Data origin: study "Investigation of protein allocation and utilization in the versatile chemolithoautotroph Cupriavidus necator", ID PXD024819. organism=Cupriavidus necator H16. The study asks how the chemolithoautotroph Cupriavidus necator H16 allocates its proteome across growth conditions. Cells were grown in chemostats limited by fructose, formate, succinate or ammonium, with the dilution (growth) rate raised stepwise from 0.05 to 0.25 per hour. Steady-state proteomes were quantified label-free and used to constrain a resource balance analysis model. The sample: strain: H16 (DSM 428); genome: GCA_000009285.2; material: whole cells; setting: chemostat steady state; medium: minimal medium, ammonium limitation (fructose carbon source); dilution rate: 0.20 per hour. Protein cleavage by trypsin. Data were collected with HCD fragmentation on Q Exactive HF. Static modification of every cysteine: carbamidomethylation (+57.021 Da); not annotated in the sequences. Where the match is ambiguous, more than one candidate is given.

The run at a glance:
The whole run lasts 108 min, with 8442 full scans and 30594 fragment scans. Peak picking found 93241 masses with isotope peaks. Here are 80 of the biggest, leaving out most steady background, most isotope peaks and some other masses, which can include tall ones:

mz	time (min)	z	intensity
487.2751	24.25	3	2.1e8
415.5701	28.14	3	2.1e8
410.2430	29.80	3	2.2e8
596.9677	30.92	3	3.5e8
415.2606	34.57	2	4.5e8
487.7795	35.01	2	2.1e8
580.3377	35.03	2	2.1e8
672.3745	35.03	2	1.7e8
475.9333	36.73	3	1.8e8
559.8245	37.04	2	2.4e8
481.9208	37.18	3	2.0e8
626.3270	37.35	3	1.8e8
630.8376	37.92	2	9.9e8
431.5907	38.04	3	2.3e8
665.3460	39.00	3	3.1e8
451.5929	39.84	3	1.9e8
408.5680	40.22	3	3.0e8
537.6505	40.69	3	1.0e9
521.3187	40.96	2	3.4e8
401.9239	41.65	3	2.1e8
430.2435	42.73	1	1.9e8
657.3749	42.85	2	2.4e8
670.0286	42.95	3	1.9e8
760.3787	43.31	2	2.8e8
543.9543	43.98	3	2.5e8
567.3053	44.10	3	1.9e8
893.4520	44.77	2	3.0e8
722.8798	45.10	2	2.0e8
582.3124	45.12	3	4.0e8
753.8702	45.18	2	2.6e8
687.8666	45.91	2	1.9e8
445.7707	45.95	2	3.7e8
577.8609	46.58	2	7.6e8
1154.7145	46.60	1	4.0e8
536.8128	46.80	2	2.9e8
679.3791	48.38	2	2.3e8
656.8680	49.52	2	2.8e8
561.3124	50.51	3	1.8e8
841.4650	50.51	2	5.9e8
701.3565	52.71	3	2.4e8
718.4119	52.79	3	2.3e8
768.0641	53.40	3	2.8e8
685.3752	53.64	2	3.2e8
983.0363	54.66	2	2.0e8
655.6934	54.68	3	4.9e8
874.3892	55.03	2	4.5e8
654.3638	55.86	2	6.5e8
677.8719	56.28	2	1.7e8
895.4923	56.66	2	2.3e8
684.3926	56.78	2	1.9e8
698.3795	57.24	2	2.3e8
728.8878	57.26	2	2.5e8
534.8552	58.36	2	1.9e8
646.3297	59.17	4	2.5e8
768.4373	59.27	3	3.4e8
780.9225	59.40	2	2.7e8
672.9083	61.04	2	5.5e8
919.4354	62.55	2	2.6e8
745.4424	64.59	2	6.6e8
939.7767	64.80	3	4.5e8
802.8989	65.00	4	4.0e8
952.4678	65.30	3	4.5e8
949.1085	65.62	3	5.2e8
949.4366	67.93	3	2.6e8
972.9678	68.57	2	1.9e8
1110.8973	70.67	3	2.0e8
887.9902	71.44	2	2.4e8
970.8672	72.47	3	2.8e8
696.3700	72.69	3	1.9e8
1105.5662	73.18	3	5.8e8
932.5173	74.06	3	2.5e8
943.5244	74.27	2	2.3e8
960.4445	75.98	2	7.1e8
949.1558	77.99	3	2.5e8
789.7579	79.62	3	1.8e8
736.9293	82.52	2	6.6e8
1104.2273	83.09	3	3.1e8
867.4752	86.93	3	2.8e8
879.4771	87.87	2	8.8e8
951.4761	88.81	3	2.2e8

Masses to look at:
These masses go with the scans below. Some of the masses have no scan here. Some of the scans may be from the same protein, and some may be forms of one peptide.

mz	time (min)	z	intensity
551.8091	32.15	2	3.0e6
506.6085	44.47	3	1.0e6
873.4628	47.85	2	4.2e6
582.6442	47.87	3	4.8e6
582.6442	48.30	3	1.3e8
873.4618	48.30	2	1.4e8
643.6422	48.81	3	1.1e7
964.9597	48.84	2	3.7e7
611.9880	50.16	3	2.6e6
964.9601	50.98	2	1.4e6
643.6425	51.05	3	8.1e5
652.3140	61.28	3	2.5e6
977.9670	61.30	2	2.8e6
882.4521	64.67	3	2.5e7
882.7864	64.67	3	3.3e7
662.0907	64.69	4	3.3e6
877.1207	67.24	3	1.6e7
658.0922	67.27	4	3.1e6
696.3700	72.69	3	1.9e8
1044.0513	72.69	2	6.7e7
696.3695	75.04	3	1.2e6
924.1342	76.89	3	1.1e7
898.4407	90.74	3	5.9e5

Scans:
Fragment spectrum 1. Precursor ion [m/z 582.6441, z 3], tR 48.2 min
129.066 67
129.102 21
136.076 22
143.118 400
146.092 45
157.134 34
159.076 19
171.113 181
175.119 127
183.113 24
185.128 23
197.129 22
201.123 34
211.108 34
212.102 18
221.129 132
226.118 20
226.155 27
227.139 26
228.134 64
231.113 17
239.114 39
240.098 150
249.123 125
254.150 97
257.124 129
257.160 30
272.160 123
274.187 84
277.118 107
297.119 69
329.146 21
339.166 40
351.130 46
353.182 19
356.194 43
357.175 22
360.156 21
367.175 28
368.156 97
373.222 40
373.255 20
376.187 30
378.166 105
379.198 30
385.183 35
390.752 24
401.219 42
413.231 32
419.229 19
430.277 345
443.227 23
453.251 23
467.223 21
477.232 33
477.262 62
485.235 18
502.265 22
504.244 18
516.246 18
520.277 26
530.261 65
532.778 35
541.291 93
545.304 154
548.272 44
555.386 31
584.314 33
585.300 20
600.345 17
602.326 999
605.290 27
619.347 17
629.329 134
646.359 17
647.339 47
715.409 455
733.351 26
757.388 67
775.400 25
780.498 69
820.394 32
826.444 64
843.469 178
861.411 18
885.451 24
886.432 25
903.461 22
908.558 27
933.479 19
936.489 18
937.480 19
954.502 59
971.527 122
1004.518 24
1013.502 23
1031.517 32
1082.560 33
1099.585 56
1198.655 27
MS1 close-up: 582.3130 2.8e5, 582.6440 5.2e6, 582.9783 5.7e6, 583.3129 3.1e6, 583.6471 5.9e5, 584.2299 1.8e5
Suggested sequence: GLTFEVQQQLGDGVVR [0.99]
Annotation: 143.118 (a2); 171.113 (b2); 175.119 (y1); 221.129 (int. TF-CO); 228.134 (int. VQ); 231.113 (int. TF-H2O); 249.123 (int. TF); 254.150 (b3-H2O); 257.124 (int. QQ); 257.160 (y2-NH3); 272.160 (b3); 274.187 (y2); 277.118 (int. FE); 329.146 (int. GDGV); 339.166 (int. EVQ-H2O); 356.194 (int. VQQ); 357.175 (int. EVQ); 360.156 (int. TFE-H2O); 373.255 (y3); 376.187 (int. FEV); 378.166 (int. TFE); 385.183 (int. QQQ); 401.219 (b4-H2O); 413.231 (y8-H2O^2); 419.229 (b4); 430.277 (y4); 477.232 (int. TFEV); 477.262 (y9-H2O^2); 485.235 (int. EVQQ); 504.244 (int. FEVQ); 520.277 (a5); 530.261 (b5-H2O); 541.291 (y10-H2O^2); 545.304 (y5); 548.272 (b5); 584.314 (y6-H2O); 585.300 (y6-NH3); 602.326 (y6); 619.347 (a6); 629.329 (b6-H2O); 647.339 (b6); 715.409 (y7); 757.388 (b7-H2O); 775.400 (b7); 826.444 (y8-NH3); 843.469 (y8); 885.451 (b8-H2O); 886.432 (b8-NH3); 903.461 (b8); 954.502 (y9-NH3); 971.527 (y9); 1013.502 (b9-H2O); 1031.517 (b9); 1082.560 (y10-NH3); 1099.585 (y10); 1198.655 (y11)

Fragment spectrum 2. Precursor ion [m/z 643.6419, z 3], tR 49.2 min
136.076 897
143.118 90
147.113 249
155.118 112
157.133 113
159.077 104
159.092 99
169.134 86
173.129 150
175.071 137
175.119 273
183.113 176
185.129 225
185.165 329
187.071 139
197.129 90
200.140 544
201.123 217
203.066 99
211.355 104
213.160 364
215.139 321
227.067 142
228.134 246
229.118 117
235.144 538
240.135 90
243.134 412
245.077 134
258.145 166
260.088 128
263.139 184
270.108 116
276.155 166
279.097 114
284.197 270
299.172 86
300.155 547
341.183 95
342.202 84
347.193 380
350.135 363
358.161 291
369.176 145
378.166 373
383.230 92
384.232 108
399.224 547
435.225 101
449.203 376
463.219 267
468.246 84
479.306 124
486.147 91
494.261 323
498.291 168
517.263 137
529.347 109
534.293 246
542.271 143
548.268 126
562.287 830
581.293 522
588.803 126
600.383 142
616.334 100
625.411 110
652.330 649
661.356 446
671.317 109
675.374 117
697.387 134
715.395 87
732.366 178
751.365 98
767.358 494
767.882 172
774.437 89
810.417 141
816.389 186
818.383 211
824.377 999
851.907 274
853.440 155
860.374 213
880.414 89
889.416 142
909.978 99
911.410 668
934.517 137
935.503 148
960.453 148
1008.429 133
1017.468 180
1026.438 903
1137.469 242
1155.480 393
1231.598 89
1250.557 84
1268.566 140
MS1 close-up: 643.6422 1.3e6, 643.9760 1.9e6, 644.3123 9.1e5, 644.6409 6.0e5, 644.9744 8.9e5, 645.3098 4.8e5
Suggested sequence: VYDALVLEDSGDASFAEK [0.99]
Annotation: 136.076 (immonium Y); 147.113 (y1); 157.133 (int. AL-CO); 159.077 (int. AS); 175.071 (int. DS-CO); 185.129 (int. AL); 185.165 (int. LV-CO); 187.071 (int. DA); 203.066 (int. DS); 213.160 (int. LV); 215.139 (int. LE-CO); 227.067 (int. ED-H2O); 235.144 (a2); 243.134 (int. LE); 245.077 (int. ED); 258.145 (y2-H2O); 260.088 (int. DSG); 263.139 (b2); 276.155 (y2); 279.097 (int. YD); 284.197 (int. ALV); 300.155 (int. DAL); 342.202 (int. VLE); 347.193 (y3); 350.135 (int. YDA); 358.161 (int. LED); 378.166 (b3); 399.224 (int. DALV); 449.203 (b4); 463.219 (int. YDAL); 494.261 (y4); 534.293 (a5); 562.287 (b5); 581.293 (y5); 652.330 (y6); 661.356 (b6); 767.358 (y7); 774.437 (b7); 824.377 (y8); 911.410 (y9); 1008.429 (y10-H2O); 1026.438 (y10); 1137.469 (y11-H2O); 1155.480 (y11); 1250.557 (y12-H2O); 1268.566 (y12)

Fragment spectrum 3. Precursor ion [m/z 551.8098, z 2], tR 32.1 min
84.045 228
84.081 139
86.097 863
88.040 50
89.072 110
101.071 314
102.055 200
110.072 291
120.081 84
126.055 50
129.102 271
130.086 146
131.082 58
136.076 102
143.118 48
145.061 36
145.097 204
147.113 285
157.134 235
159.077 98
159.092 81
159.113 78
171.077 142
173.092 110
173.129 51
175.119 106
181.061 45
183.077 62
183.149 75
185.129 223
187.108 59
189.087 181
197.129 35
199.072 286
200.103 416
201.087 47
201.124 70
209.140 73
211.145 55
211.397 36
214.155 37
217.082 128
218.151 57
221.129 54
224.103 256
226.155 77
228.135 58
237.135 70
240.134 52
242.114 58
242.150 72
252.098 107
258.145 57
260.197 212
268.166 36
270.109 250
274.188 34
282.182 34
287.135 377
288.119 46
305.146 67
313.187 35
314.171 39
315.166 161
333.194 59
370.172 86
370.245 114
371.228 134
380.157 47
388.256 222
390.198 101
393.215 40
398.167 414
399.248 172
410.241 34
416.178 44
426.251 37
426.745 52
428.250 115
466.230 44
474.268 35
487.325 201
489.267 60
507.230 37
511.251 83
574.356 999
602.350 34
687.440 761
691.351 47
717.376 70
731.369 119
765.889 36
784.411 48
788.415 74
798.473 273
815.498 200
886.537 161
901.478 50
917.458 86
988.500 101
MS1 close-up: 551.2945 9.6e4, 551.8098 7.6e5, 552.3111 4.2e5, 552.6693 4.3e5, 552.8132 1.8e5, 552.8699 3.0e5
Suggested sequence: ESAQLSVQLK [0.99]
Annotation: 84.045 (immonium E-H2O); 84.081 (immonium K-NH3); 86.097 (immonium L/I); 101.071 (immonium Q); 102.055 (a1); 129.102 (y1-H2O); 130.086 (y1-NH3); 131.082 (int. SA-CO); 147.113 (y1); 159.077 (int. SA); 159.113 (int. SV-CO); 173.129 (int. LS-CO); 187.108 (int. SV); 189.087 (a2); 199.072 (b2-H2O); 200.103 (int. AQ); 201.124 (int. LS); 214.155 (int. QL-CO); 217.082 (b2); 228.135 (int. VQ); 242.150 (int. QL); 260.197 (y2); 270.109 (b3-H2O); 287.135 (int. SAQ); 288.119 (b3); 313.187 (int. AQL); 315.166 (int. SVQ); 370.245 (y3-H2O); 371.228 (y3-NH3); 388.256 (y3); 398.167 (b4-H2O); 399.248 (y7-H2O^2); 416.178 (b4); 428.250 (int. QLSV); 487.325 (y4); 511.251 (b5-H2O); 574.356 (y5); 687.440 (y6); 798.473 (y7-NH3); 815.498 (y7); 886.537 (y8)

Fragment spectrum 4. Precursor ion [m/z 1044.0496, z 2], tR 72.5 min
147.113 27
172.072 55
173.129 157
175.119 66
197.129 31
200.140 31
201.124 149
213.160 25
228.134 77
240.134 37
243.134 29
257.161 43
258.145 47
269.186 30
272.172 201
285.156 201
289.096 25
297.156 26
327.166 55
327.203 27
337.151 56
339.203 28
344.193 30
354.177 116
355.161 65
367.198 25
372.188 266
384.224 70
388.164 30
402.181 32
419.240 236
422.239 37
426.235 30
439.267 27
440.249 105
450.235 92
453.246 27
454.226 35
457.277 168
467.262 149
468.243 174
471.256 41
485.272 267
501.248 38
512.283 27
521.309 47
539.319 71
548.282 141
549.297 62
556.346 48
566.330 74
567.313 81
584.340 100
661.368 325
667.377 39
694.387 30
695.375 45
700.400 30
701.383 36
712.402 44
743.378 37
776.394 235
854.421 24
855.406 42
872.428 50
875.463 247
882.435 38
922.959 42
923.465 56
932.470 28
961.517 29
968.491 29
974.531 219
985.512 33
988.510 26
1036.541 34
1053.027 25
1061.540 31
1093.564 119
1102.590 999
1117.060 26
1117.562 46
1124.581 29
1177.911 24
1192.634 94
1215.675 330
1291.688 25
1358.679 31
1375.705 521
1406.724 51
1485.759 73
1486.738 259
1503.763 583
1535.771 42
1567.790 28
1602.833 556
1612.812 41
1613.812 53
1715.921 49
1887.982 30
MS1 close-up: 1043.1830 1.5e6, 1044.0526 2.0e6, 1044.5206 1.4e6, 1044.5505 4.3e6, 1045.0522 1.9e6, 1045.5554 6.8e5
Suggested sequence: SIGNIVQCIGAVVDIEFPR [0.99]
Annotation: 172.072 (int. GN); 173.129 (a2); 175.119 (y1); 200.140 (int. NI-CO); 201.124 (b2); 213.160 (int. IV); 228.134 (int. NI); 240.134 (b3-H2O); 243.134 (int. IE); 258.145 (b3); 272.172 (y2); 285.156 (int. IGN); 289.096 (int. QC); 327.203 (int. NIV); 344.193 (a4); 354.177 (b4-H2O); 355.161 (b4-NH3); 372.188 (b4); 384.224 (int. GNIV); 388.164 (int. VQC); 402.181 (int. QCI); 419.240 (y3); 457.277 (a5); 467.262 (b5-H2O); 468.243 (b5-NH3); 485.272 (b5); 501.248 (int. IVQC); 548.282 (y4); 556.346 (a6); 566.330 (b6-H2O); 567.313 (b6-NH3); 584.340 (b6); 661.368 (y5); 694.387 (b7-H2O); 695.375 (b7-NH3); 712.402 (b7); 743.378 (y13-H2O^2); 776.394 (y6); 854.421 (b8-H2O); 855.406 (b8-NH3); 872.428 (b8); 875.463 (y7); 968.491 (b9-NH3); 974.531 (y8); 985.512 (b9); 1102.590 (y10); 1215.675 (y11); 1358.679 (y12-NH3); 1375.705 (y12); 1485.759 (y13-H2O); 1486.738 (y13-NH3); 1503.763 (y13); 1602.833 (y14); 1715.921 (y15)

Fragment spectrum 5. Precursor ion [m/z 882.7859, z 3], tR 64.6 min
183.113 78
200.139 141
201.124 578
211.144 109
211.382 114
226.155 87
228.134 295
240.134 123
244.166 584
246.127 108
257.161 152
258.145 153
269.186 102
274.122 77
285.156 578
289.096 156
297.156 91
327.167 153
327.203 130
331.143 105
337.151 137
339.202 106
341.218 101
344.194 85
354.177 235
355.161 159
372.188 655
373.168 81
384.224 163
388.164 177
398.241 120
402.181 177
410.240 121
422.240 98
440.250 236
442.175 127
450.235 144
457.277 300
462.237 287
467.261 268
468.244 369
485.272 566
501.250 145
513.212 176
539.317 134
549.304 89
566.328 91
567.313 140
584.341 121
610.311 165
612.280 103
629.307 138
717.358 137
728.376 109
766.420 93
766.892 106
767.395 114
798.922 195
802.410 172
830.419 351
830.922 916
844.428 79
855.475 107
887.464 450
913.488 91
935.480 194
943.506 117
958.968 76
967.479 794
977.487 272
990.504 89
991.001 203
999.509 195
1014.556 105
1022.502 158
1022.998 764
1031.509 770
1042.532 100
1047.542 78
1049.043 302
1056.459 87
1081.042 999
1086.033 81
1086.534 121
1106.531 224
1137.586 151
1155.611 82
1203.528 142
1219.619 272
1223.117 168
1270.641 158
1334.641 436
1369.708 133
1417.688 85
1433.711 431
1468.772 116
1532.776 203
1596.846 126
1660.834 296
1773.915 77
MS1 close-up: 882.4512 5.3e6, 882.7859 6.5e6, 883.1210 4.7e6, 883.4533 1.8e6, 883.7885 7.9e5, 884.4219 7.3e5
Suggested sequence: SIGNIVQCIGAVVDIEFPRDAM(+15.99)PK at M+1 [0.99]
Annotation: 183.113 (b2-H2O); 200.139 (int. NI-CO); 201.124 (b2); 226.155 (y2-H2O); 228.134 (int. NI); 240.134 (b3-H2O); 244.166 (y2); 246.127 (int. CI-CO); 258.145 (b3); 274.122 (int. CI); 285.156 (int. IGN); 289.096 (int. QC); 327.203 (y3-CH4SO); 331.143 (int. CIG); 341.218 (int. IVQ); 344.194 (a4); 354.177 (b4-H2O); 355.161 (b4-NH3); 372.188 (b4); 384.224 (int. GNIV); 388.164 (int. VQC); 398.241 (y4-CH4SO); 402.181 (int. QCI); 457.277 (a5); 462.237 (y4); 467.261 (b5-H2O); 468.244 (b5-NH3); 485.272 (b5); 501.250 (int. IVQC); 566.328 (b6-H2O); 567.313 (b6-NH3); 584.341 (b6); 610.311 (y10^2); 717.358 (y12^2); 766.420 (y7-CH4SO); 766.892 (y13^2); 767.395 (y13^2 iso1); 798.922 (y15-CH4SO^2); 802.410 (y14^2); 830.419 (y7); 830.922 (y15^2); 887.464 (y16^2); 913.488 (y8-CH4SO); 935.480 (y17-CH4SO^2); 958.968 (y17-NH3^2); 967.479 (y17^2); 977.487 (y8); 999.509 (y18-CH4SO^2); 1022.502 (y18-H2O^2); 1022.998 (y18-NH3^2); 1031.509 (y18^2); 1042.532 (b10); 1049.043 (y19-CH4SO^2); 1081.042 (y19^2); 1106.531 (y9); 1137.586 (y20^2); 1155.611 (y10-CH4SO); 1219.619 (y10); 1223.117 (y22^2); 1270.641 (y11-CH4SO); 1334.641 (y11); 1369.708 (y12-CH4SO); 1433.711 (y12); 1468.772 (y13-CH4SO); 1532.776 (y13); 1596.846 (y15-CH4SO); 1660.834 (y15); 1773.915 (y16)

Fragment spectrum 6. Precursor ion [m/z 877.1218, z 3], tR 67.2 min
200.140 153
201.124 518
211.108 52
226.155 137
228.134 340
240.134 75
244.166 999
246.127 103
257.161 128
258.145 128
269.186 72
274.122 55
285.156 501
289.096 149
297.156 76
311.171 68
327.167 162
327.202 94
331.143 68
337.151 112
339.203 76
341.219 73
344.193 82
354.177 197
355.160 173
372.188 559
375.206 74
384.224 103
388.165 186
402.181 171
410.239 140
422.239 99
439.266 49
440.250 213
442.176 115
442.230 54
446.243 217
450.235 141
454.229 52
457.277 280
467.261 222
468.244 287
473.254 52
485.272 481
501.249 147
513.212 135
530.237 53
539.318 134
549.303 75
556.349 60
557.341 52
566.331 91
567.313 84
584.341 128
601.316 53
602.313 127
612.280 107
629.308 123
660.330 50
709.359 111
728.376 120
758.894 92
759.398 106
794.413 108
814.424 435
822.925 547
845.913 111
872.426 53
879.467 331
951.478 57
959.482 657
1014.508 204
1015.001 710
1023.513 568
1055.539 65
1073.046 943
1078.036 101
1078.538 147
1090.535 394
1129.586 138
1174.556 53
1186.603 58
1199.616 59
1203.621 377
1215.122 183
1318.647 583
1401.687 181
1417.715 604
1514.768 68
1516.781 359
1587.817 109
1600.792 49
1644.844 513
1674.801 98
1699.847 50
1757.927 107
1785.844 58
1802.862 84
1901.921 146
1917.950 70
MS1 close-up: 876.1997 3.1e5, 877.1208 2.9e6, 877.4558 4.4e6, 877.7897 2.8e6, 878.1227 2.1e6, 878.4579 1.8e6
Against scan 4, this peptide measures about 542.26 Da heavier. The peaks in common include scan 4's b2, b3, b4, b5, b6 and b8. Shifted by that mass: scan 4's y2 to 814.424 (y7 here), y4 to 1090.535 (y9 here), y5 to 1203.621 (y10 here), y6 to 1318.647 (y11 here), y7 to 1417.715 (y12 here).
Suggested sequence: SIGNIVQCIGAVVDIEFPRDAMPK [0.99]
Annotation: 200.140 (int. NI-CO); 201.124 (b2); 226.155 (y2-H2O); 228.134 (int. NI); 240.134 (b3-H2O); 244.166 (y2); 246.127 (int. CI-CO); 258.145 (b3); 274.122 (int. CI); 285.156 (int. IGN); 289.096 (int. QC); 327.202 (int. NIV); 331.143 (int. CIG); 341.219 (int. IVQ); 344.193 (a4); 354.177 (b4-H2O); 355.160 (b4-NH3); 372.188 (b4); 375.206 (y3); 384.224 (int. GNIV); 388.165 (int. VQC); 402.181 (int. QCI); 446.243 (y4); 457.277 (a5); 467.261 (b5-H2O); 468.244 (b5-NH3); 485.272 (b5); 501.249 (int. IVQC); 556.349 (a6); 566.331 (b6-H2O); 567.313 (b6-NH3); 584.341 (b6); 602.313 (y10^2); 709.359 (y12^2); 758.894 (y13^2); 759.398 (y13^2 iso1); 794.413 (y14^2); 814.424 (y7); 822.925 (y15^2); 872.426 (b8); 879.467 (y16^2); 959.482 (y17^2); 1014.508 (y18-H2O^2); 1015.001 (y18-NH3^2); 1023.513 (y18^2); 1073.046 (y19^2); 1090.535 (y9); 1129.586 (y20^2); 1186.603 (y21^2); 1203.621 (y10); 1215.122 (y22^2); 1318.647 (y11); 1417.715 (y12); 1516.781 (y13); 1587.817 (y14); 1644.844 (y15); 1757.927 (y16); 1917.950 (y17)

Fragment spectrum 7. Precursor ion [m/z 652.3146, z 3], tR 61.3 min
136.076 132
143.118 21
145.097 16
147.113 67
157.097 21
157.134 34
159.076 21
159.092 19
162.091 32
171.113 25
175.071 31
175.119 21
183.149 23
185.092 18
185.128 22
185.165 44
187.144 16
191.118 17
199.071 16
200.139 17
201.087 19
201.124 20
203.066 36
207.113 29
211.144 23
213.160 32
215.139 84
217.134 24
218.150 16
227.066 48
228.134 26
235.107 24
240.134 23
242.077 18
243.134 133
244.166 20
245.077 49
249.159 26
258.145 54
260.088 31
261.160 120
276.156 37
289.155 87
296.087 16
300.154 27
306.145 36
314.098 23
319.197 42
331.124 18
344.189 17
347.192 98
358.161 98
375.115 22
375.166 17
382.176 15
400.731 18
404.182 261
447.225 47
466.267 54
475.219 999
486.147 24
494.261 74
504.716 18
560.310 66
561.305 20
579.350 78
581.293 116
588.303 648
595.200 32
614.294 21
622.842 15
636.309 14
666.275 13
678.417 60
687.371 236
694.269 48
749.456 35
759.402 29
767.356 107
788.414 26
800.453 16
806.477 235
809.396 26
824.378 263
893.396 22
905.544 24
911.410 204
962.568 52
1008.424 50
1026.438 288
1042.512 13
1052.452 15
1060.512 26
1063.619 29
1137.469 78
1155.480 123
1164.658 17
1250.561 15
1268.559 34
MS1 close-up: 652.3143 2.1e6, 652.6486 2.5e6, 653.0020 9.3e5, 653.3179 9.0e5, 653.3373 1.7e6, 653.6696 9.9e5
Relative to scan 2, this peptide measures about 26.02 Da heavier. Shared peaks include scan 2's y4, y5, y7, y8, y9, y10, y11 and y12. Shifted by that mass: scan 2's b2 to 289.155, b3 to 404.182, b4 to 475.219, b5 to 588.303, b6 to 687.371.
Suggested sequence: (+26.02)-VYDALVLEDSGDASFAEK [0.90]
Annotation: 136.076 (immonium Y); 147.113 (y1); 157.134 (int. AL-CO); 159.076 (int. AS); 175.071 (int. DS-CO); 185.128 (int. AL); 185.165 (int. LV-CO); 201.087 (int. AE); 203.066 (int. DS); 207.113 (int. SF-CO); 213.160 (int. LV); 215.139 (int. LE-CO); 227.066 (int. ED-H2O); 235.107 (int. SF); 242.077 (int. DSG-H2O); 243.134 (int. LE); 245.077 (int. ED); 258.145 (y2-H2O); 260.088 (int. DSG); 261.160 (a2); 276.156 (y2); 289.155 (b2); 300.154 (int. DAL); 306.145 (int. ASF); 331.124 (int. SGDA); 347.192 (y3); 358.161 (int. LED); 375.115 (int. DSGD); 404.182 (b3); 447.225 (a4); 475.219 (b4); 494.261 (y4); 504.716 (y10-H2O^2); 560.310 (a5); 581.293 (y5); 588.303 (b5); 687.371 (b6); 767.356 (y7); 800.453 (b7); 824.378 (y8); 893.396 (y9-H2O); 911.410 (y9); 1008.424 (y10-H2O); 1026.438 (y10); 1137.469 (y11-H2O); 1155.480 (y11); 1250.561 (y12-H2O); 1268.559 (y12)

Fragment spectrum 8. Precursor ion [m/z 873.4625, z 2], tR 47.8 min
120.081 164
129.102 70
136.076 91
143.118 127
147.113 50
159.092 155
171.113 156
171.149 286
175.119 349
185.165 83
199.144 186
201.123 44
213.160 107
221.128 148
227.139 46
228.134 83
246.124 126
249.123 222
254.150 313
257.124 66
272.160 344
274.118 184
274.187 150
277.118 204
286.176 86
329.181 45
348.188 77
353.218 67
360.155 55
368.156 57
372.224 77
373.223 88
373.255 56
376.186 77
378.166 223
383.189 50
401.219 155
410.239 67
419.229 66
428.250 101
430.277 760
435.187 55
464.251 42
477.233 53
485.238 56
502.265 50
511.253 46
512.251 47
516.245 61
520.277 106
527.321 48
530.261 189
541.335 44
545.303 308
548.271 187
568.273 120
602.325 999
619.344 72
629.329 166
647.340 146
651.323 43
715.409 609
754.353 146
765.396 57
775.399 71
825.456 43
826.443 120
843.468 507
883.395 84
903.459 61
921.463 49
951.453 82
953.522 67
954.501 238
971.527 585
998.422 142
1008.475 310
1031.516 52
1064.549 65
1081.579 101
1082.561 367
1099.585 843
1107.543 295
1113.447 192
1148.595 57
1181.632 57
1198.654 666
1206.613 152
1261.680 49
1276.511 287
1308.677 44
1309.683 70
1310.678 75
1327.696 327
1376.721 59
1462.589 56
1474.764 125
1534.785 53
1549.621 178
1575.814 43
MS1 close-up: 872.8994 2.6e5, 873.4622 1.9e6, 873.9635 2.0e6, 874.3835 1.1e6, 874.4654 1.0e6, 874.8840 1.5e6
The same neutral mass as scan 1, at another charge and at about the same time. The peaks in common include scan 1's y4, y5, y6, y7, y8, y9, y10 and y11.
Suggested sequence: GLTFEVQQQLGDGVVR [0.99]
Annotation: 120.081 (immonium F); 143.118 (a2); 171.113 (b2); 171.149 (int. VV-CO); 175.119 (y1); 199.144 (int. VV); 221.128 (int. TF-CO); 228.134 (int. VQ); 249.123 (int. TF); 254.150 (b3-H2O); 257.124 (int. QQ); 272.160 (b3); 274.187 (y2); 277.118 (int. FE); 360.155 (int. TFE-H2O); 373.255 (y3); 376.186 (int. FEV); 378.166 (int. TFE); 401.219 (b4-H2O); 419.229 (b4); 430.277 (y4); 477.233 (int. TFEV); 485.238 (int. EVQQ); 520.277 (a5); 530.261 (b5-H2O); 545.303 (y5); 548.271 (b5); 602.325 (y6); 619.344 (a6); 629.329 (b6-H2O); 647.340 (b6); 715.409 (y7); 775.399 (b7); 825.456 (y8-H2O); 826.443 (y8-NH3); 843.468 (y8); 903.459 (b8); 953.522 (y9-H2O); 954.501 (y9-NH3); 971.527 (y9); 1031.516 (b9); 1081.579 (y10-H2O); 1082.561 (y10-NH3); 1099.585 (y10); 1181.632 (y11-NH3); 1198.654 (y11); 1309.683 (y12-H2O); 1310.678 (y12-NH3); 1327.696 (y12); 1474.764 (y13); 1575.814 (y14)
Likely also present: VISAGLVVGGEYGEGALR (2+), giving 213.160 (b2); 428.250 (b5); 541.335 (b6); 951.453 (y9); 1008.475 (y10); 1107.543 (y11); 1206.613 (y12); 1376.721 (y14); 1534.785 (y16)

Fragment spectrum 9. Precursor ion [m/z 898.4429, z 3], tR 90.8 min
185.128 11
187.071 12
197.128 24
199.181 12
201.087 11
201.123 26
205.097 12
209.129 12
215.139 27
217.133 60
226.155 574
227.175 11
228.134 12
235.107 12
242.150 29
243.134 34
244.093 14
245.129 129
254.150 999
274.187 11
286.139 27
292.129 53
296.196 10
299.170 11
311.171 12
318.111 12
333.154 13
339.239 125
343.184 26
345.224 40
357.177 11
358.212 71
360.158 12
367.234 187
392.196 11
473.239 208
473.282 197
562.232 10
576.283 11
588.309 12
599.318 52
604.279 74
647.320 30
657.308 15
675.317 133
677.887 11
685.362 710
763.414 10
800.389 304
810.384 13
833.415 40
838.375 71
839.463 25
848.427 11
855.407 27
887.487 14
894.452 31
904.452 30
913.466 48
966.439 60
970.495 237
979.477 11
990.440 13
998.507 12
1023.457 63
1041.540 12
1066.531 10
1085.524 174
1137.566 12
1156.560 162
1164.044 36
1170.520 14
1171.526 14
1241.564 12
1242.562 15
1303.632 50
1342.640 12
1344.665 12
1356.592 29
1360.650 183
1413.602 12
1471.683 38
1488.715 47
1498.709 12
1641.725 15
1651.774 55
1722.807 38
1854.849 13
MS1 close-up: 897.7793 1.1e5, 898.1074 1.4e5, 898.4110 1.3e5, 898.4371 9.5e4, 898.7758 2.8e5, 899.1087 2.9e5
Suggested sequence: no confident match

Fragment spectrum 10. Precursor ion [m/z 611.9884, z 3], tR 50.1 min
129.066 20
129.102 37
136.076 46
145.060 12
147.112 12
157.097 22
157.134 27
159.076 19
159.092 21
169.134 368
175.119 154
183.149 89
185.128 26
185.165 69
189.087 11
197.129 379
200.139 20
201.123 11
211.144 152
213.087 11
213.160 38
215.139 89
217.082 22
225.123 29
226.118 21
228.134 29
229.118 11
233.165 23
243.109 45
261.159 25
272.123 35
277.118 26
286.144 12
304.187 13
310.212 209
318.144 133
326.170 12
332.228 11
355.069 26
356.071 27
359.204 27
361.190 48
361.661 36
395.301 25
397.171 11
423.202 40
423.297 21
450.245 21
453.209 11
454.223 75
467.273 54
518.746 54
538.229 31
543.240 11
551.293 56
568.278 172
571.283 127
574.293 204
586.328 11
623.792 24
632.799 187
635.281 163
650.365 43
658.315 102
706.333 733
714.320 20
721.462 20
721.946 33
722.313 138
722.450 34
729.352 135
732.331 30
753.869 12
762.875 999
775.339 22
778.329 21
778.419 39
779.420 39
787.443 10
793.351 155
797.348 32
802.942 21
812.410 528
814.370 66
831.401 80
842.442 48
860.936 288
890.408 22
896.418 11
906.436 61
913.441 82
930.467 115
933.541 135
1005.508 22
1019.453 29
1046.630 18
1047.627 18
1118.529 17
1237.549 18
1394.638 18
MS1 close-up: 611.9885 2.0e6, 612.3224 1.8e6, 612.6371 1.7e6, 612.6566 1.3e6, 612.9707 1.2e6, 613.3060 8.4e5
Suggested sequence: IPVIFEVEGEAGFRDR [0.99]
Annotation: 169.134 (int. PV-CO); 175.119 (y1); 183.149 (a2); 185.165 (int. VI-CO); 197.129 (int. PV); 201.123 (int. EV-CO); 211.144 (b2); 213.160 (int. VI); 229.118 (int. EV); 233.165 (int. IF-CO); 261.159 (int. IF); 277.118 (int. FE); 310.212 (b3); 361.190 (y6^2); 395.301 (a4); 423.297 (b4); 454.223 (y8^2); 518.746 (y9^2); 568.278 (y10^2); 574.293 (y15^3); 586.328 (int. PVIFE); 623.792 (y11-H2O^2); 632.799 (y11^2); 706.333 (y12^2); 753.869 (y13-H2O^2); 762.875 (y13^2); 812.410 (y14^2); 860.936 (y15^2); 890.408 (y8-NH3); 1019.453 (y9-NH3); 1118.529 (y10-NH3); 1394.638 (y12-NH3)
Likely also present: AGNLNFDVVIASPDTM(+15.99)R (3+), giving 129.066 (b2); 243.109 (b3); 423.202 (y3); 538.229 (y4); 635.281 (y5); 722.313 (y6); 732.331 (b7); 793.351 (y7); 831.401 (b8); 906.436 (y8); 930.467 (b9); 1005.508 (y9)

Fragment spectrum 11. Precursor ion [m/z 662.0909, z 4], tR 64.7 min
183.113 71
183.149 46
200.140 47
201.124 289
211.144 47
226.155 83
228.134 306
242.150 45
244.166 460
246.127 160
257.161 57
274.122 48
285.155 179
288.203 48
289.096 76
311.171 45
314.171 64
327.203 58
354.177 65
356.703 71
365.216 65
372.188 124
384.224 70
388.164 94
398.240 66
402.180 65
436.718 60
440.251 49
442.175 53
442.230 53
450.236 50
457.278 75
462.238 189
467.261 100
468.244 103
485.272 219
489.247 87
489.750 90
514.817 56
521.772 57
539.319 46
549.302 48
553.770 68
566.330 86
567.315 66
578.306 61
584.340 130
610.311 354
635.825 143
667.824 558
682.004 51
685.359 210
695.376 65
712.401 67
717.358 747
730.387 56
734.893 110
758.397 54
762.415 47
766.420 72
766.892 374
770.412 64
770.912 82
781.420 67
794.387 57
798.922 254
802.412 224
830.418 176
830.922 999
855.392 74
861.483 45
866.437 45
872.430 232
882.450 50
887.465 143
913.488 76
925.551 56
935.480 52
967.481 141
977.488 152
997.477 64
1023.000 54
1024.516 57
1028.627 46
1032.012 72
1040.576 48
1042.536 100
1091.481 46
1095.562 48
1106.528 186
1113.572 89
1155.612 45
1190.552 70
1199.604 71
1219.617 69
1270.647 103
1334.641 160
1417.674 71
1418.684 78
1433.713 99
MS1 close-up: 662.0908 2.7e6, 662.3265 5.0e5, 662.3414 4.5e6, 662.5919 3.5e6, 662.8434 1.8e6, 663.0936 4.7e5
Against scan 6, the neutral mass is about 15.99 Da heavier. Shared peaks include that scan's b2, b4, b5, b6, b8 and y2. Shifted by that mass, divided by the ion's charge: scan 6's y4 to 462.238, y7 to 830.418, y9 to 1106.528, y10 to 1219.617, y10^2 to 610.311.
Suggested sequence: SIGNIVQCIGAVVDIEFPRDAM(+15.99)PK [0.99]
Annotation: 183.113 (b2-H2O); 200.140 (int. NI-CO); 201.124 (b2); 226.155 (y2-H2O); 228.134 (int. NI); 242.150 (int. IGA); 244.166 (y2); 246.127 (int. CI-CO); 274.122 (int. CI); 285.155 (int. IGN); 289.096 (int. QC); 314.171 (int. VVD); 327.203 (y3-CH4SO); 354.177 (b4-H2O); 372.188 (b4); 384.224 (int. GNIV); 388.164 (int. VQC); 398.240 (y4-CH4SO); 402.180 (int. QCI); 457.278 (a5); 462.238 (y4); 467.261 (b5-H2O); 468.244 (b5-NH3); 485.272 (b5); 489.247 (y8^2); 489.750 (y8^2 iso1); 521.772 (y9-CH4SO^2); 553.770 (y9^2); 566.330 (b6-H2O); 567.315 (b6-NH3); 584.340 (b6); 610.311 (y10^2); 635.825 (y11-CH4SO^2); 667.824 (y11^2); 685.359 (y12-CH4SO^2); 695.376 (b7-NH3); 712.401 (b7); 717.358 (y12^2); 734.893 (y13-CH4SO^2); 766.420 (y7-CH4SO); 766.892 (y13^2); 770.412 (y14-CH4SO^2); 770.912 (y14-CH4SO^2 iso1); 798.922 (y15-CH4SO^2); 802.412 (y14^2); 830.418 (y7); 830.922 (y15^2); 872.430 (b8); 882.450 (precursor^3); 887.465 (y16^2); 913.488 (y8-CH4SO); 935.480 (y17-CH4SO^2); 967.481 (y17^2); 977.488 (y8); 1023.000 (y18-NH3^2); 1024.516 (b10-H2O); 1042.536 (b10); 1095.562 (b11-H2O); 1106.528 (y9); 1113.572 (b11); 1155.612 (y10-CH4SO); 1219.617 (y10); 1270.647 (y23-H2O^2); 1334.641 (y11); 1433.713 (y12)

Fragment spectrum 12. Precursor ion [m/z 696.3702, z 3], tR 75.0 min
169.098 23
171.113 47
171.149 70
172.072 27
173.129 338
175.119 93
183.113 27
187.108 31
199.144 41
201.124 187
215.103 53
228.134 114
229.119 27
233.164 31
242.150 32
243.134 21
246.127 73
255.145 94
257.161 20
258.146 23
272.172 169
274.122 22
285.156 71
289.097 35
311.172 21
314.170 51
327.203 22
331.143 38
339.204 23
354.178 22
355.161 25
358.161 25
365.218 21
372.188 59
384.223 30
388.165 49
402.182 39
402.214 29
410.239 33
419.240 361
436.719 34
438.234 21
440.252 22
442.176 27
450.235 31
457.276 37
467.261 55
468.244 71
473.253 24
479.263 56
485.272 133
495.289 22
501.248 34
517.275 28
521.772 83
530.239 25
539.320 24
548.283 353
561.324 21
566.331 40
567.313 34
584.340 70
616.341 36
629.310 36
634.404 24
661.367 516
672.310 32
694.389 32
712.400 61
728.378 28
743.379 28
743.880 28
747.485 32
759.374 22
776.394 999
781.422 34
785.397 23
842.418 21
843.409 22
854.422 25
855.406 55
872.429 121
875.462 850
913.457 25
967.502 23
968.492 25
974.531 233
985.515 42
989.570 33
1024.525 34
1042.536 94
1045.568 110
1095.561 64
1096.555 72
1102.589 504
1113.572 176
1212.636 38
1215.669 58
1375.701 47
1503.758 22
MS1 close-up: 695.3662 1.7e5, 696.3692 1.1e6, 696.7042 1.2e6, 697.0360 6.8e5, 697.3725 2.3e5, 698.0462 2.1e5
Same neutral mass as scan 4, at another charge, but 2 min later. Shared peaks include that scan's y5, y6, y7, y8, y10, y11, y12 and y13.
Suggested sequence: SIGNIVQCIGAVVDIEFPR [0.99]
Annotation: 171.113 (int. IG); 171.149 (int. VV-CO); 172.072 (int. GN); 173.129 (a2); 175.119 (y1); 183.113 (b2-H2O); 187.108 (int. VD-CO); 199.144 (int. VV); 201.124 (b2); 215.103 (int. VD); 228.134 (int. NI); 229.119 (int. DI); 242.150 (int. IGA); 243.134 (int. IE); 246.127 (int. CI-CO); 255.145 (y2-NH3); 258.146 (b3); 272.172 (y2); 274.122 (int. CI); 285.156 (int. IGN); 289.097 (int. QC); 314.170 (int. VVD); 327.203 (int. NIV); 331.143 (int. CIG); 354.178 (b4-H2O); 355.161 (b4-NH3); 358.161 (int. DIE); 372.188 (b4); 384.223 (int. GNIV); 388.165 (int. VQC); 402.182 (int. QCI); 402.214 (y3-NH3); 419.240 (y3); 438.234 (y7^2); 457.276 (a5); 467.261 (b5-H2O); 468.244 (b5-NH3); 485.272 (b5); 501.248 (int. IVQC); 548.283 (y4); 566.331 (b6-H2O); 567.313 (b6-NH3); 584.340 (b6); 661.367 (y5); 694.389 (b7-H2O); 712.400 (b7); 743.379 (y13-H2O^2); 743.880 (y13-H2O^2 iso1); 759.374 (y6-NH3); 776.394 (y6); 854.422 (b8-H2O); 855.406 (b8-NH3); 872.429 (b8); 875.462 (y7); 967.502 (b9-H2O); 968.492 (b9-NH3); 974.531 (y8); 985.515 (b9); 1024.525 (b10-H2O); 1042.536 (b10); 1045.568 (y9); 1095.561 (b11-H2O); 1096.555 (b11-NH3); 1102.589 (y10); 1113.572 (b11); 1212.636 (b12); 1215.669 (y11); 1375.701 (y12); 1503.758 (y13)

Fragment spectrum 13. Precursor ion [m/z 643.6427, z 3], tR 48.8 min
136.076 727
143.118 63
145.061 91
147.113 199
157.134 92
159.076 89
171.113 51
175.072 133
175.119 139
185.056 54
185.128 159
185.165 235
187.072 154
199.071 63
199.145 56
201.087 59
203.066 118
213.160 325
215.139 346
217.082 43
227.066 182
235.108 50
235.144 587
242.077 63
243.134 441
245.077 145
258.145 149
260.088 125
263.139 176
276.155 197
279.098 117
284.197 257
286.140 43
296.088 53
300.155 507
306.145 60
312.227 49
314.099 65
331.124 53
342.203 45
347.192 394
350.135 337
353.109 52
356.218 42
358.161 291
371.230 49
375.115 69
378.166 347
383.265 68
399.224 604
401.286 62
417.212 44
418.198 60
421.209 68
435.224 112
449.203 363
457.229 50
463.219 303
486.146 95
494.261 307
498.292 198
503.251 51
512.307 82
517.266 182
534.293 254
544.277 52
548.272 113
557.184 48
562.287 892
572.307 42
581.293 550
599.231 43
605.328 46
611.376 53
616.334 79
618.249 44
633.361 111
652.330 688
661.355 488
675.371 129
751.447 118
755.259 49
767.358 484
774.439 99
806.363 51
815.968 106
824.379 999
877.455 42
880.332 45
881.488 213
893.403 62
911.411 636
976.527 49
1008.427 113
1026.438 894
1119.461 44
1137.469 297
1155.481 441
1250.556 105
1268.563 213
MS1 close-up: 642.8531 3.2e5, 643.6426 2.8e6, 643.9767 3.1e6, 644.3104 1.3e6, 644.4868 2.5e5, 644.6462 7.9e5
Same precursor as scan 2 and at about the same time. Shared peaks include scan 2's y5, y6, y7, y8, y9, y10, y11 and y12.
Suggested sequence: VYDALVLEDSGDASFAEK [0.99]
Annotation: 136.076 (immonium Y); 145.061 (int. SG); 147.113 (y1); 157.134 (int. AL-CO); 159.076 (int. AS); 175.072 (int. DS-CO); 185.056 (int. DS-H2O); 185.128 (int. AL); 185.165 (int. LV-CO); 187.072 (int. DA); 201.087 (int. AE); 203.066 (int. DS); 213.160 (int. LV); 215.139 (int. LE-CO); 217.082 (int. ED-CO); 227.066 (int. ED-H2O); 235.108 (int. SF); 235.144 (a2); 242.077 (int. DSG-H2O); 243.134 (int. LE); 245.077 (int. ED); 258.145 (y2-H2O); 260.088 (int. DSG); 263.139 (b2); 276.155 (y2); 279.098 (int. YD); 284.197 (int. ALV); 300.155 (int. DAL); 306.145 (int. ASF); 331.124 (int. SGDA); 342.203 (int. VLE); 347.192 (y3); 350.135 (int. YDA); 358.161 (int. LED); 375.115 (int. DSGD); 378.166 (b3); 399.224 (int. DALV); 421.209 (a4); 449.203 (b4); 457.229 (int. VLED); 463.219 (int. YDAL); 494.261 (y4); 534.293 (a5); 544.277 (b5-H2O); 562.287 (b5); 581.293 (y5); 633.361 (a6); 652.330 (y6); 661.355 (b6); 767.358 (y7); 774.439 (b7); 806.363 (y8-H2O); 824.379 (y8); 893.403 (y9-H2O); 911.411 (y9); 1008.427 (y10-H2O); 1026.438 (y10); 1137.469 (y11-H2O); 1155.481 (y11); 1250.556 (y12-H2O); 1268.563 (y12)

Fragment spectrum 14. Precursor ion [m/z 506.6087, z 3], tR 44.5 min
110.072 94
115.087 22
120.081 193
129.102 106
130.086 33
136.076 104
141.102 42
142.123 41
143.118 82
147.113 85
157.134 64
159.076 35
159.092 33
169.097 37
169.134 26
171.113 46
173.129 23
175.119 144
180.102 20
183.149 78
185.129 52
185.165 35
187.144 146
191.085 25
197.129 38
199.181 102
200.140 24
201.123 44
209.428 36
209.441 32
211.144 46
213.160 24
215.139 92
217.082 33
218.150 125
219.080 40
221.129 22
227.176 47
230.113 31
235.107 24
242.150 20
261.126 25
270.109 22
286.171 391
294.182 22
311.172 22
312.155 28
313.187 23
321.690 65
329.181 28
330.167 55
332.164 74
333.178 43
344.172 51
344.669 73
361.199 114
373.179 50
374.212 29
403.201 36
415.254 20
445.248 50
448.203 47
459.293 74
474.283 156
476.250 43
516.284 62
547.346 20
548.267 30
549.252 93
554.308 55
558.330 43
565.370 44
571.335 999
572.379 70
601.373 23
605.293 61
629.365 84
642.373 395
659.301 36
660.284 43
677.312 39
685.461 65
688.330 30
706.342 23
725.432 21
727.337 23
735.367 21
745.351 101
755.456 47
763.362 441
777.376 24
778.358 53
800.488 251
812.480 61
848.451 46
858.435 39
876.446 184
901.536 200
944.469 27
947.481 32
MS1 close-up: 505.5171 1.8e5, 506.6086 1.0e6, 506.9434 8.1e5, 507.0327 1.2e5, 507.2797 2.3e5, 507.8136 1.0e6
Suggested sequence: KAEFETGIAPLWR [0.99]
Annotation: 120.081 (immonium F); 141.102 (int. AP-CO); 143.118 (int. GI-CO); 157.134 (int. IA-CO); 159.076 (int. TG); 159.092 (immonium W); 169.097 (int. AP); 171.113 (int. GI); 175.119 (y1); 183.149 (int. PL-CO); 185.129 (int. IA); 200.140 (b2); 211.144 (int. PL); 230.113 (b4-NH3^2); 242.150 (int. GIA); 286.171 (y4^2); 311.172 (b3-H2O); 312.155 (b3-NH3); 321.690 (y5^2); 329.181 (b3); 344.172 (y2-NH3); 344.669 (b6-H2O^2); 361.199 (y2); 373.179 (b7-H2O^2); 474.283 (y3); 476.250 (b4); 554.308 (y4-NH3); 571.335 (y4); 605.293 (b5); 642.373 (y5); 688.330 (b6-H2O); 706.342 (b6); 735.367 (a7); 745.351 (b7-H2O); 755.456 (y6); 763.362 (b7); 812.480 (y7); 848.451 (a8); 858.435 (b8-H2O); 876.446 (b8); 947.481 (b9)

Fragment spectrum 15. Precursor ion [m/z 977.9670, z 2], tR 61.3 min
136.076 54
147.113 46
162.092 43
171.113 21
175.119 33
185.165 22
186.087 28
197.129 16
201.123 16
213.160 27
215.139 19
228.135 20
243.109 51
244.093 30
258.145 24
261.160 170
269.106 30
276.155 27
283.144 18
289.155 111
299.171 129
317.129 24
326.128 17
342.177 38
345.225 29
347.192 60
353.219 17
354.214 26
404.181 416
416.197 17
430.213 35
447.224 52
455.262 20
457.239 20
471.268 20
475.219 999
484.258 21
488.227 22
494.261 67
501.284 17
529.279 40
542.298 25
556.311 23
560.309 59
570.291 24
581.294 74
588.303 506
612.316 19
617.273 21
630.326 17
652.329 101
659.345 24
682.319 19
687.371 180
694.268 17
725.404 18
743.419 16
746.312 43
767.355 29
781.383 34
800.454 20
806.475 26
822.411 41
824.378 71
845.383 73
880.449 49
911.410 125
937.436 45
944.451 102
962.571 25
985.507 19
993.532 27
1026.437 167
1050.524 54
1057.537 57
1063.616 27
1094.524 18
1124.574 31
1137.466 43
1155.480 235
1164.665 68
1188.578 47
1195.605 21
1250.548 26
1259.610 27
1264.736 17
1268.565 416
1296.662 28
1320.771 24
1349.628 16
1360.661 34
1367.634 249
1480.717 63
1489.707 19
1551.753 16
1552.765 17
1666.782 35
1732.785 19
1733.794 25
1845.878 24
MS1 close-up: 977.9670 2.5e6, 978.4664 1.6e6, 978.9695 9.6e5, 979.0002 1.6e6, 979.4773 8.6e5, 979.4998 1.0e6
The same neutral mass as scan 7, at another charge and at about the same time. Recurring here: scan 7's y4, y5, y7, y8, y9, y10, y11 and y12.
Suggested sequence: (+26.02)-VYDALVLEDSGDASFAEK [0.90]
Annotation: 136.076 (immonium Y); 147.113 (y1); 185.165 (int. LV-CO); 213.160 (int. LV); 244.093 (int. GDA); 258.145 (y2-H2O); 261.160 (a2); 276.155 (y2); 289.155 (b2); 347.192 (y3); 404.181 (b3); 447.224 (a4); 475.219 (b4); 494.261 (y4); 560.309 (a5); 570.291 (b5-H2O); 581.294 (y5); 588.303 (b5); 652.329 (y6); 687.371 (b6); 767.355 (y7); 800.454 (b7); 824.378 (y8); 911.410 (y9); 1026.437 (y10); 1137.466 (y11-H2O); 1155.480 (y11); 1188.578 (b11); 1250.548 (y12-H2O); 1268.565 (y12); 1349.628 (y13-H2O); 1367.634 (y13); 1480.717 (y14); 1551.753 (y15); 1552.765 (y15 iso1); 1666.782 (y16)

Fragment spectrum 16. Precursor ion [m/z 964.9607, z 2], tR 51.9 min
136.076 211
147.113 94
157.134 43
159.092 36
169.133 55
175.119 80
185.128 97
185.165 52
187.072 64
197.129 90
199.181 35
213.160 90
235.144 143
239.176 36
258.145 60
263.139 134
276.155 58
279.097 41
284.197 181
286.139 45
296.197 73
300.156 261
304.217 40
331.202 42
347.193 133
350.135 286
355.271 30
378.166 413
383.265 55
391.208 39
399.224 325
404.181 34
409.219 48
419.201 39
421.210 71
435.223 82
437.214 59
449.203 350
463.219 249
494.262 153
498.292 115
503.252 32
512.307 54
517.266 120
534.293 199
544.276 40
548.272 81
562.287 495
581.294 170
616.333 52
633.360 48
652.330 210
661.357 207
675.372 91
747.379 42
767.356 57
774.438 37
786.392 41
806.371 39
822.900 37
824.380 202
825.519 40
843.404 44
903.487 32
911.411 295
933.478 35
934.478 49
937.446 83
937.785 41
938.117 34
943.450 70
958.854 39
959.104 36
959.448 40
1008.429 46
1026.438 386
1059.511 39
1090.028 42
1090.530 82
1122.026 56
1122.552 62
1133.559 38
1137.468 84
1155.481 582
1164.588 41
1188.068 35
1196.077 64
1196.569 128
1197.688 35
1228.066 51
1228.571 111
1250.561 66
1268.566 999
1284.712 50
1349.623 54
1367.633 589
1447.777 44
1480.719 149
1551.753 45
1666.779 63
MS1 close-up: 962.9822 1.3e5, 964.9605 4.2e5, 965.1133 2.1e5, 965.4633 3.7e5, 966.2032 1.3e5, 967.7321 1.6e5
Same neutral mass as scan 13, in a different charge state, but 3 min later. Shared peaks include scan 13's y5, y6, y7, y8, y9, y10, y11 and y12.
Suggested sequence: VYDALVLEDSGDASFAEK [0.99]
Annotation: 136.076 (immonium Y); 147.113 (y1); 157.134 (int. AL-CO); 185.128 (int. AL); 185.165 (int. LV-CO); 187.072 (int. DA); 213.160 (int. LV); 235.144 (a2); 258.145 (y2-H2O); 263.139 (b2); 276.155 (y2); 279.097 (int. YD); 284.197 (int. ALV); 300.156 (int. DAL); 347.193 (y3); 350.135 (int. YDA); 378.166 (b3); 399.224 (int. DALV); 421.210 (a4); 449.203 (b4); 463.219 (int. YDAL); 494.262 (y4); 534.293 (a5); 544.276 (b5-H2O); 562.287 (b5); 581.294 (y5); 633.360 (a6); 652.330 (y6); 661.357 (b6); 767.356 (y7); 774.438 (b7); 806.371 (y8-H2O); 824.380 (y8); 903.487 (b8); 911.411 (y9); 1008.429 (y10-H2O); 1026.438 (y10); 1137.468 (y11-H2O); 1155.481 (y11); 1250.561 (y12-H2O); 1268.566 (y12); 1349.623 (y13-H2O); 1367.633 (y13); 1480.719 (y14); 1551.753 (y15); 1666.779 (y16)
Likely also present: SVPVVYSGVTDPVAAQLVK (2+), giving 825.519 (y8); 1197.688 (y12); 1284.712 (y13); 1447.777 (y14)

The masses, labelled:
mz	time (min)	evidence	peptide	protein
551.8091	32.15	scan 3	ESAQLSVQLK	rlmJ
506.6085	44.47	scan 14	KAEFETGIAPLWR	rlmJ
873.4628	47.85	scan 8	GLTFEVQQQLGDGVVR	atpD
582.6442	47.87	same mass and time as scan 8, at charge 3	GLTFEVQQQLGDGVVR	atpD
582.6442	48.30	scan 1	GLTFEVQQQLGDGVVR	atpD
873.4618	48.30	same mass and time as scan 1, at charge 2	GLTFEVQQQLGDGVVR	atpD
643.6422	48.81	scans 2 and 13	VYDALVLEDSGDASFAEK	atpD
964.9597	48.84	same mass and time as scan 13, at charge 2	VYDALVLEDSGDASFAEK	atpD
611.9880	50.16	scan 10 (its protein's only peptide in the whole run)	IPVIFEVEGEAGFRDR	aroL (rests on one peptide)
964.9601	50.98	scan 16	VYDALVLEDSGDASFAEK	atpD
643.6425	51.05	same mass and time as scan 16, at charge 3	VYDALVLEDSGDASFAEK	atpD
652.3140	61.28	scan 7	(+26.02)-VYDALVLEDSGDASFAEK	atpD
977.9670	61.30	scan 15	(+26.02)-VYDALVLEDSGDASFAEK	atpD
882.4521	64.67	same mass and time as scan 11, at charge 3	SIGNIVQCIGAVVDIEFPRDAM(+15.99)PK	atpD
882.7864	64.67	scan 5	SIGNIVQCIGAVVDIEFPRDAM(+15.99)PK at M+1	atpD
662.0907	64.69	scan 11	SIGNIVQCIGAVVDIEFPRDAM(+15.99)PK	atpD
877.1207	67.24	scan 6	SIGNIVQCIGAVVDIEFPRDAMPK	atpD
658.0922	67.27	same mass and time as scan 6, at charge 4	SIGNIVQCIGAVVDIEFPRDAMPK	atpD
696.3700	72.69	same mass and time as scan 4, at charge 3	SIGNIVQCIGAVVDIEFPR	atpD
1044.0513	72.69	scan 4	SIGNIVQCIGAVVDIEFPR	atpD
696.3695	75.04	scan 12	SIGNIVQCIGAVVDIEFPR	atpD
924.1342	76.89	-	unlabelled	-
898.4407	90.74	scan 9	unlabelled	-

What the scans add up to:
- Scans 1, 2, 4, 5, 6, 7, 8, 11, 12, 13, 15 and 16: 4 peptides of ATP synthase subunit beta (atpD, Q0K5M7). These scans cover residues 2-59 of its 467 residues.
- Scans 3 and 14: 2 peptides of Ribosomal RNA large subunit methyltransferase J (rlmJ, Q0KBK7). These scans cover residues 58-70 and 208-217 of its 285 residues.